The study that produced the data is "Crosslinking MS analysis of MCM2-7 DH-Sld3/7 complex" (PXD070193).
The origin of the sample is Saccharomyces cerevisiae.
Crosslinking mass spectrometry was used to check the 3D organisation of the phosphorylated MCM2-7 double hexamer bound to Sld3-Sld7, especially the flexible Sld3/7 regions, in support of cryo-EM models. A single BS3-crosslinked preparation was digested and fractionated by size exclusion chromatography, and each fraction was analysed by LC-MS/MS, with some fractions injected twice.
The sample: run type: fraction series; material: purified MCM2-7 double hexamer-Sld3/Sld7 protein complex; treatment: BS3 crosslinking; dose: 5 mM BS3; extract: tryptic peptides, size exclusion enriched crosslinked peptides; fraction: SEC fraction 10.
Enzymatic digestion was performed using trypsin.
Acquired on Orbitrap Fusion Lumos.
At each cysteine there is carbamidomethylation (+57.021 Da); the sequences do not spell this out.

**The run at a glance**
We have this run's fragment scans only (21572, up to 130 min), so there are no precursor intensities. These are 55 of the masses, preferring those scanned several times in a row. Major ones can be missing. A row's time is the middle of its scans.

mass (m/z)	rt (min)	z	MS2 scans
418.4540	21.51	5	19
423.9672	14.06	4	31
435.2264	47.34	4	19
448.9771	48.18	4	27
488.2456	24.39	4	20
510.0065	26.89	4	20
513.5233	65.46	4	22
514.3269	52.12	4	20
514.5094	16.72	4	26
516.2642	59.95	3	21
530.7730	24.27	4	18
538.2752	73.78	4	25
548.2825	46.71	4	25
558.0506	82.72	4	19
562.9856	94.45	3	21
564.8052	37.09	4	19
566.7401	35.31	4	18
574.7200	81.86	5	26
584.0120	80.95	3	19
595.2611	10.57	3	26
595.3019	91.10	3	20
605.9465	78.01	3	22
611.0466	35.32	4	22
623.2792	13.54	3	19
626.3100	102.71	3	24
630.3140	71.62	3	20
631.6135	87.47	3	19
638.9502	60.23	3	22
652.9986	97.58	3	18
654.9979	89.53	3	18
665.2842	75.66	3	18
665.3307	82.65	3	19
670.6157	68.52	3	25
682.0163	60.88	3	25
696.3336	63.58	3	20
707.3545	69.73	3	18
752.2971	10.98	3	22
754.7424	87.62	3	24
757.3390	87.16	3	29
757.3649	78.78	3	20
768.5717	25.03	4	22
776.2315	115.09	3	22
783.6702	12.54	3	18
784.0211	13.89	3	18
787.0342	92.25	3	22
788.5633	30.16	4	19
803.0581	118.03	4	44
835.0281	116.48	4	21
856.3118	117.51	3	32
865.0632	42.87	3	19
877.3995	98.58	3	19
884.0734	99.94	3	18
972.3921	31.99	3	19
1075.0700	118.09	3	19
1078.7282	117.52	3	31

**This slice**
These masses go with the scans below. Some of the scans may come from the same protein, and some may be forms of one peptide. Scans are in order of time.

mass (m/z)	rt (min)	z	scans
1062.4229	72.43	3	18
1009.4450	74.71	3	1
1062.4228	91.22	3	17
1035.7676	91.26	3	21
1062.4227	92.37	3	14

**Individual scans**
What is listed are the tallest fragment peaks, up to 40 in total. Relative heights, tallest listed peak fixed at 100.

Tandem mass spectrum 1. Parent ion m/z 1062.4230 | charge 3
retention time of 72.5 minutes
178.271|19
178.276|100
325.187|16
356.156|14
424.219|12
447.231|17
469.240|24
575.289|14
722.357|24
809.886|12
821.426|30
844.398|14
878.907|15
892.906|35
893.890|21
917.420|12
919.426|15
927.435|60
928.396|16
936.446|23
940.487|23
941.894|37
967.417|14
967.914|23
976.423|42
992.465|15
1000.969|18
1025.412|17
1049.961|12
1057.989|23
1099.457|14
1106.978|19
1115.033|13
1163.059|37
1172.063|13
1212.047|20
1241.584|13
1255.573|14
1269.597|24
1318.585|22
Suggested sequence: AAIGSS(ph)PLNFPS(ph)S(ph)SQRQNS(ph)DVFQSQGR (0.30) / AAIGSS(ph)PLNFPS(ph)S(ph)S(ph)QRQNSDVFQSQGR (0.25) / AAIGS(ph)SPLNFPS(ph)S(ph)SQRQNS(ph)DVFQSQGR (0.15) / AAIGS(ph)SPLNFPS(ph)S(ph)S(ph)QRQNSDVFQSQGR (0.10) / something unlisted (0.20)
The doubt is over which residue is modified.
Source protein: DNA replication licensing factor MCM4 (MCM4, P30665)
Fragment ions under the best match:
| m/z | ion |
|---|---|
| 325.19 | PLN internal |
| 447.23 | y4 |
| 469.24 | b6-H3PO4 |
| 575.29 | y5 |
| 722.36 | y6 |
| 809.89 | y14-H3PO4²⁺ |
| 821.43 | y7 |
| 919.43 | y8-NH3 |
| 936.45 | y8 |
| 940.49 | b10-H3PO4 |
| 1025.41 | y17-H3PO4²⁺ |

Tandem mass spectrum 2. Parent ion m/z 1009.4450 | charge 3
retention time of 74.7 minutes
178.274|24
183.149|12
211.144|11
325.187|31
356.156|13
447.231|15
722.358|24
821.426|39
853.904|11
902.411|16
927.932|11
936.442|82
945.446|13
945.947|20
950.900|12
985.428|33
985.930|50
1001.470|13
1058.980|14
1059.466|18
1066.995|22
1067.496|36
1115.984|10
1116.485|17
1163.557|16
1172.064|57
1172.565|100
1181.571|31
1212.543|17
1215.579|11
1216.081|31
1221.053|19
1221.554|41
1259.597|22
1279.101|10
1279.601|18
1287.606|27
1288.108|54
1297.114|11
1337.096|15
Suggested sequence: AAIGSSPLNFPS(ph)S(ph)SQRQNSDVFQSQGR at M+1 (0.15) / AAIGSSPLNFPS(ph)SSQRQNS(ph)DVFQSQGR at M+1 (0.15) / AAIGSSPLNFPS(ph)SS(ph)QRQNSDVFQSQGR at M+1 (0.15) / AAIGSSPLNFPSSS(ph)QRQNS(ph)DVFQSQGR at M+1 (0.10) / something unlisted (0.45)
The doubt is over which residue is modified.
Source protein: DNA replication licensing factor MCM4 (MCM4, P30665), if the peptide is right
Fragment ions under the best match:
| m/z | ion |
|---|---|
| 325.19 | PLN internal |
| 447.23 | y4 |
| 722.36 | y6 |
| 821.43 | y7 |
| 936.44 | y8 |
| 985.43 | y17-H3PO4²⁺ |
| 985.93 | y17-H3PO4²⁺+i |
| 1058.98 | y18-H3PO4²⁺ |
| 1115.98 | y19-H3PO4²⁺ |
| 1116.49 | y19-H3PO4²⁺+i |
| 1221.05 | y21-H3PO4²⁺ |
| 1221.55 | y21-H3PO4²⁺+i |

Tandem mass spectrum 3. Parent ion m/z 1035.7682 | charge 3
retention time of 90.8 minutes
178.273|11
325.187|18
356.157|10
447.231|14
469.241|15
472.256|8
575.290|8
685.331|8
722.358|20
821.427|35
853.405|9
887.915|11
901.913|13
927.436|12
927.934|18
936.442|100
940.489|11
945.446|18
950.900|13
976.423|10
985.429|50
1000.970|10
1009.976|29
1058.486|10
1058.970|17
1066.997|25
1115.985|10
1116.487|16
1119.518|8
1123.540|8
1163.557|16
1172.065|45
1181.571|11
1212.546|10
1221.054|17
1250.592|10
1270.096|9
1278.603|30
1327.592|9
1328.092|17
Suggested sequence: AAIGSS(ph)PLNFPS(ph)SSQRQNS(ph)DVFQSQGR (0.45) / AAIGS(ph)SPLNFPS(ph)SSQRQNS(ph)DVFQSQGR (0.10) / AAIGSS(ph)PLNFPS(ph)S(ph)SQRQNSDVFQSQGR (0.10) / AAIGSS(ph)PLNFPS(ph)SS(ph)QRQNSDVFQSQGR (0.10) / something unlisted (0.25)
The doubt is over which residue is modified.
Source protein: DNA replication licensing factor MCM4 (MCM4, P30665), if the peptide is right
Fragment ions under the best match:
| m/z | ion |
|---|---|
| 325.19 | PLN internal |
| 447.23 | y4 |
| 469.24 | b6-H3PO4 |
| 472.26 | PLNF internal |
| 575.29 | y5 |
| 722.36 | y6 |
| 821.43 | y7 |
| 853.41 | y15-H3PO4²⁺ |
| 940.49 | b10-H3PO4 |
| 985.43 | y17-H3PO4²⁺ |
| 1058.97 | y18-H3PO4²⁺ |
| 1115.99 | y19-H3PO4²⁺ |
| 1116.49 | y19-H3PO4²⁺+i |
| 1119.52 | y10-H3PO4 |
| 1221.05 | y21-H3PO4²⁺ |

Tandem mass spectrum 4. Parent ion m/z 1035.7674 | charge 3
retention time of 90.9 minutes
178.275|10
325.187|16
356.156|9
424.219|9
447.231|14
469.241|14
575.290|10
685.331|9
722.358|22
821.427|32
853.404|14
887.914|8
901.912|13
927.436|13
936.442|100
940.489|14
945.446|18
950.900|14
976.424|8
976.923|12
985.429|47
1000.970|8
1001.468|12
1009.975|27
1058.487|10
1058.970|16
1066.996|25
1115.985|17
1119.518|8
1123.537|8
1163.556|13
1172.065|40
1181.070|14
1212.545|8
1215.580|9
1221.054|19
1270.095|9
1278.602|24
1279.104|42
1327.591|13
Suggested sequence: AAIGSS(ph)PLNFPS(ph)SSQRQNS(ph)DVFQSQGR (0.40) / AAIGS(ph)SPLNFPS(ph)SSQRQNS(ph)DVFQSQGR (0.10) / AAIGSS(ph)PLNFPS(ph)SS(ph)QRQNSDVFQSQGR (0.10) / AAIGSS(ph)PLNFPS(ph)S(ph)SQRQNSDVFQSQGR (0.10) / something unlisted (0.30)
The doubt is over which residue is modified.
Source protein: DNA replication licensing factor MCM4 (MCM4, P30665), if the peptide is right
Fragment ions under the best match:
| m/z | ion |
|---|---|
| 325.19 | PLN internal |
| 447.23 | y4 |
| 469.24 | b6-H3PO4 |
| 575.29 | y5 |
| 722.36 | y6 |
| 821.43 | y7 |
| 853.40 | y15-H3PO4²⁺ |
| 940.49 | b10-H3PO4 |
| 985.43 | y17-H3PO4²⁺ |
| 1058.97 | y18-H3PO4²⁺ |
| 1115.99 | y19-H3PO4²⁺ |
| 1119.52 | y10-H3PO4 |
| 1221.05 | y21-H3PO4²⁺ |

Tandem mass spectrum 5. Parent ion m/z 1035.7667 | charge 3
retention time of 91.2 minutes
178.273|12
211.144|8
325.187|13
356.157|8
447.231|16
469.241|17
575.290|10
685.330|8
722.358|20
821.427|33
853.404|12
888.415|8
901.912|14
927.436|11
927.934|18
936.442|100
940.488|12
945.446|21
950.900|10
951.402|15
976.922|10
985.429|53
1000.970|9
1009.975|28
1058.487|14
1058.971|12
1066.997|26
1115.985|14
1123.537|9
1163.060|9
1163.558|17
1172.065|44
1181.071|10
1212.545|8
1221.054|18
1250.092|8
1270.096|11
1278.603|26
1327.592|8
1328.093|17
Suggested sequence: AAIGSS(ph)PLNFPS(ph)S(ph)SQRQNSDVFQSQGR (0.25) / AAIGSS(ph)PLNFPS(ph)SS(ph)QRQNSDVFQSQGR (0.25) / AAIGSS(ph)PLNFPS(ph)SSQRQNS(ph)DVFQSQGR (0.20) / AAIGS(ph)SPLNFPS(ph)S(ph)SQRQNSDVFQSQGR (0.05) / something unlisted (0.25)
The doubt is over which residue is modified.
Source protein: DNA replication licensing factor MCM4 (MCM4, P30665), if the peptide is right
Fragment ions under the best match:
| m/z | ion |
|---|---|
| 211.14 | PL internal |
| 325.19 | PLN internal |
| 447.23 | y4 |
| 469.24 | b6-H3PO4 |
| 575.29 | y5 |
| 722.36 | y6 |
| 821.43 | y7 |
| 853.40 | y15-H3PO4²⁺ |
| 940.49 | b10-H3PO4 |
| 985.43 | y17-H3PO4²⁺ |
| 1058.97 | y18-H3PO4²⁺ |
| 1115.99 | y19-H3PO4²⁺ |
| 1221.05 | y21-H3PO4²⁺ |

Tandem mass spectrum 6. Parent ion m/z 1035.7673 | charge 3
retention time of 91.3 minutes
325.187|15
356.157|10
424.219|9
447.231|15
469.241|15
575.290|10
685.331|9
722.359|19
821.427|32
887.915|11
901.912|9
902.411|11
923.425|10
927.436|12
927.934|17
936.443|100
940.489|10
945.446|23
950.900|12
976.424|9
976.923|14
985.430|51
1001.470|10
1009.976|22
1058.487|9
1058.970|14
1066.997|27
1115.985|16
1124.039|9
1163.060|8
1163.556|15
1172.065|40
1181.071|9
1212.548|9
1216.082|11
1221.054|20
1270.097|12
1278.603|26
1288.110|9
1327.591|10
Suggested sequence: AAIGSS(ph)PLNFPS(ph)SSQRQNS(ph)DVFQSQGR (0.15) / AAIGSS(ph)PLNFPSSS(ph)QRQNS(ph)DVFQSQGR (0.10) / AAIGSS(ph)PLNFPSS(ph)SQRQNS(ph)DVFQSQGR (0.10) / AAIGSS(ph)PLNFPS(ph)S(ph)SQRQNSDVFQSQGR (0.10) / something unlisted (0.55)
The doubt is over which residue is modified.
Source protein: DNA replication licensing factor MCM4 (MCM4, P30665), if the peptide is right
Fragment ions under the best match:
| m/z | ion |
|---|---|
| 325.19 | PLN internal |
| 447.23 | y4 |
| 469.24 | b6-H3PO4 |
| 575.29 | y5 |
| 722.36 | y6 |
| 821.43 | y7 |
| 940.49 | b10-H3PO4 |
| 985.43 | y17-H3PO4²⁺ |
| 1058.97 | y18-H3PO4²⁺ |
| 1115.99 | y19-H3PO4²⁺ |
| 1221.05 | y21-H3PO4²⁺ |

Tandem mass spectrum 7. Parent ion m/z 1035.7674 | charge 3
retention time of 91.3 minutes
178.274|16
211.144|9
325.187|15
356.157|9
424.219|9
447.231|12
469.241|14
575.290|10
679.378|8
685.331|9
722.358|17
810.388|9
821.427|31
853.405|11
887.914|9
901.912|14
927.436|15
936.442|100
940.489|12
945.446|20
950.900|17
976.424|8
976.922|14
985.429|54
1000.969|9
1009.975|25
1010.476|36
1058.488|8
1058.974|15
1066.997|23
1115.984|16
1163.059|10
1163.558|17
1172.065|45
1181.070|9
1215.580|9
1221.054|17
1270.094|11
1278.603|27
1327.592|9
Suggested sequence: AAIGSS(ph)PLNFPS(ph)S(ph)SQRQNSDVFQSQGR (0.25) / AAIGSS(ph)PLNFPS(ph)SS(ph)QRQNSDVFQSQGR (0.20) / AAIGSS(ph)PLNFPS(ph)SSQRQNS(ph)DVFQSQGR (0.20) / AAIGS(ph)SPLNFPS(ph)S(ph)SQRQNSDVFQSQGR (0.05) / something unlisted (0.30)
The doubt is over which residue is modified.
Source protein: DNA replication licensing factor MCM4 (MCM4, P30665), if the peptide is right
Fragment ions under the best match:
| m/z | ion |
|---|---|
| 211.14 | PL internal |
| 325.19 | PLN internal |
| 447.23 | y4 |
| 469.24 | b6-H3PO4 |
| 575.29 | y5 |
| 679.38 | b8-H3PO4 |
| 722.36 | y6 |
| 821.43 | y7 |
| 853.41 | y15-H3PO4²⁺ |
| 940.49 | b10-H3PO4 |
| 985.43 | y17-H3PO4²⁺ |
| 1058.97 | y18-H3PO4²⁺ |
| 1115.98 | y19-H3PO4²⁺ |
| 1221.05 | y21-H3PO4²⁺ |

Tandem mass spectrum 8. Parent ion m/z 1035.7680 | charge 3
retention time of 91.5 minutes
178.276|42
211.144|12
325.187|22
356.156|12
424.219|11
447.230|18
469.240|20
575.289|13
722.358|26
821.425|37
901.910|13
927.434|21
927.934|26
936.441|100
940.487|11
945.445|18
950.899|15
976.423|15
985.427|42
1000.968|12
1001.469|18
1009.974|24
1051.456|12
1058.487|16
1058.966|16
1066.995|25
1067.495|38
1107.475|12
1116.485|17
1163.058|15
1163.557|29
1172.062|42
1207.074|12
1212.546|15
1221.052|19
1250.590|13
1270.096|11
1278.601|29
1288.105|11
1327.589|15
Suggested sequence: AAIGSS(ph)PLNFPS(ph)S(ph)SQRQNSDVFQSQGR (0.15) / AAIGSS(ph)PLNFPS(ph)SS(ph)QRQNSDVFQSQGR (0.10) / AAIGSS(ph)PLNFPS(ph)SSQRQNS(ph)DVFQSQGR (0.10) / AAIGSS(ph)PLNFPSS(ph)S(ph)QRQNSDVFQSQGR (0.10) / something unlisted (0.55)
The doubt is over which residue is modified.
Source protein: DNA replication licensing factor MCM4 (MCM4, P30665), if the peptide is right
Fragment ions under the best match:
| m/z | ion |
|---|---|
| 325.19 | PLN internal |
| 447.23 | y4 |
| 469.24 | b6-H3PO4 |
| 575.29 | y5 |
| 722.36 | y6 |
| 821.43 | y7 |
| 940.49 | b10-H3PO4 |
| 985.43 | y17-H3PO4²⁺ |
| 1058.97 | y18-H3PO4²⁺ |
| 1221.05 | y21-H3PO4²⁺ |

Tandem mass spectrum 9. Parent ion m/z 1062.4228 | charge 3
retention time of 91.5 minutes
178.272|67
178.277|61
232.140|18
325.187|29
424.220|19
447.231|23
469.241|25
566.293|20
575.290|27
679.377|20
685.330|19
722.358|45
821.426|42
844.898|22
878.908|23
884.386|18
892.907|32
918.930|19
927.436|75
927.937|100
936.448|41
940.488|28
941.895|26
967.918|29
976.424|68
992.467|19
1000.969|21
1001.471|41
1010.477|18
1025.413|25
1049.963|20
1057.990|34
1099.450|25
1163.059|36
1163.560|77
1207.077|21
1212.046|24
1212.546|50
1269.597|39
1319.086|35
Suggested sequence: AAIGSS(ph)PLNFPS(ph)S(ph)S(ph)QRQNSDVFQSQGR (0.20) / AAIGSS(ph)PLNFPS(ph)S(ph)SQRQNS(ph)DVFQSQGR (0.15) / AAIGSS(ph)PLNFPS(ph)SS(ph)QRQNS(ph)DVFQSQGR (0.15) / AAIGSS(ph)PLNFPSS(ph)S(ph)QRQNS(ph)DVFQSQGR (0.10) / something unlisted (0.40)
The doubt is over which residue is modified.
Source protein: DNA replication licensing factor MCM4 (MCM4, P30665), if the peptide is right
Fragment ions under the best match:
| m/z | ion |
|---|---|
| 232.14 | y2 |
| 325.19 | PLN internal |
| 447.23 | y4 |
| 469.24 | b6-H3PO4 |
| 566.29 | b7-H3PO4 |
| 575.29 | y5 |
| 679.38 | b8-H3PO4 |
| 722.36 | y6 |
| 821.43 | y7 |
| 936.45 | y8 |
| 940.49 | b10-H3PO4 |
| 1025.41 | y17-H3PO4²⁺ |

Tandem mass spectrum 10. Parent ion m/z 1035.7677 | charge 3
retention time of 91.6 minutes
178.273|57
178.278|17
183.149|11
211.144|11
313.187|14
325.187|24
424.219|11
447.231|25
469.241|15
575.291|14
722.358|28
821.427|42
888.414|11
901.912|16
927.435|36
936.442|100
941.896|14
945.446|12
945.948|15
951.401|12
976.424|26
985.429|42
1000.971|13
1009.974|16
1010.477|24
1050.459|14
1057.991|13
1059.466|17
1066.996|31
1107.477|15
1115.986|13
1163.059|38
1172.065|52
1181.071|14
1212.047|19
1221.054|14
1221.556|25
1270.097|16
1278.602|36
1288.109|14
Suggested sequence: AAIGSS(ph)PLNFPS(ph)S(ph)SQRQNSDVFQSQGR (0.15) / AAIGSS(ph)PLNFPS(ph)SSQRQNS(ph)DVFQSQGR (0.15) / AAIGSS(ph)PLNFPS(ph)SS(ph)QRQNSDVFQSQGR (0.10) / AAIGSS(ph)PLNFPSS(ph)S(ph)QRQNSDVFQSQGR (0.10) / something unlisted (0.50)
The doubt is over which residue is modified.
Source protein: DNA replication licensing factor MCM4 (MCM4, P30665), if the peptide is right
Fragment ions under the best match:
| m/z | ion |
|---|---|
| 313.19 | b4 |
| 325.19 | PLN internal |
| 447.23 | y4 |
| 469.24 | b6-H3PO4 |
| 575.29 | y5 |
| 722.36 | y6 |
| 821.43 | y7 |
| 985.43 | y17-H3PO4²⁺ |
| 1115.99 | y19-H3PO4²⁺ |
| 1221.05 | y21-H3PO4²⁺ |
| 1221.56 | y21-H3PO4²⁺+i |

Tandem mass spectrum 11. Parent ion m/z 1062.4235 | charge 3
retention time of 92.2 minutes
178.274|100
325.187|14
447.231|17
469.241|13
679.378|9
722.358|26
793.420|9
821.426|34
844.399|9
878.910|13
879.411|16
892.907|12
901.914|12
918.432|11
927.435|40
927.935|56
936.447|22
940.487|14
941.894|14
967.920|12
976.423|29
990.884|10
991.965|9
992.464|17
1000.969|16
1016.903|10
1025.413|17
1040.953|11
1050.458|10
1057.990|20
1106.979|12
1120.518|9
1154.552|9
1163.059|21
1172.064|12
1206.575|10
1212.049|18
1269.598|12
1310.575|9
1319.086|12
Suggested sequence: AAIGSS(ph)PLNFPS(ph)S(ph)SQRQNS(ph)DVFQSQGR (0.15) / AAIGSS(ph)PLNFPS(ph)SS(ph)QRQNS(ph)DVFQSQGR (0.15) / AAIGSS(ph)PLNFPSS(ph)S(ph)QRQNS(ph)DVFQSQGR (0.10) / AAIGSS(ph)PLNFPS(ph)S(ph)S(ph)QRQNSDVFQSQGR (0.10) / something unlisted (0.50)
The doubt is over which residue is modified.
Source protein: DNA replication licensing factor MCM4 (MCM4, P30665), if the peptide is right
Fragment ions under the best match:
| m/z | ion |
|---|---|
| 325.19 | PLN internal |
| 447.23 | y4 |
| 469.24 | b6-H3PO4 |
| 679.38 | b8-H3PO4 |
| 722.36 | y6 |
| 793.42 | b9-H3PO4 |
| 821.43 | y7 |
| 918.43 | y8-H2O |
| 936.45 | y8 |
| 940.49 | b10-H3PO4 |
| 1025.41 | y17-H3PO4²⁺ |

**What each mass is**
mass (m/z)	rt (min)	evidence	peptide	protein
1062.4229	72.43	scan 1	AAIGSS(ph)PLNFPS(ph)S(ph)SQRQNS(ph)DVFQSQGR (site uncertain)	MCM4
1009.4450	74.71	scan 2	AAIGSSPLNFPS(ph)S(ph)SQRQNSDVFQSQGR at M+1 (only a guess)	MCM4, if the peptide is right
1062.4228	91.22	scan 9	AAIGSS(ph)PLNFPS(ph)S(ph)S(ph)QRQNSDVFQSQGR (only a guess)	MCM4, if the peptide is right
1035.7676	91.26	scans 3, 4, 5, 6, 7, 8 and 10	AAIGSS(ph)PLNFPS(ph)SSQRQNS(ph)DVFQSQGR (only a guess)	MCM4, if the peptide is right
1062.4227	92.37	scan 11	AAIGSS(ph)PLNFPS(ph)S(ph)SQRQNS(ph)DVFQSQGR (only a guess)	MCM4, if the peptide is right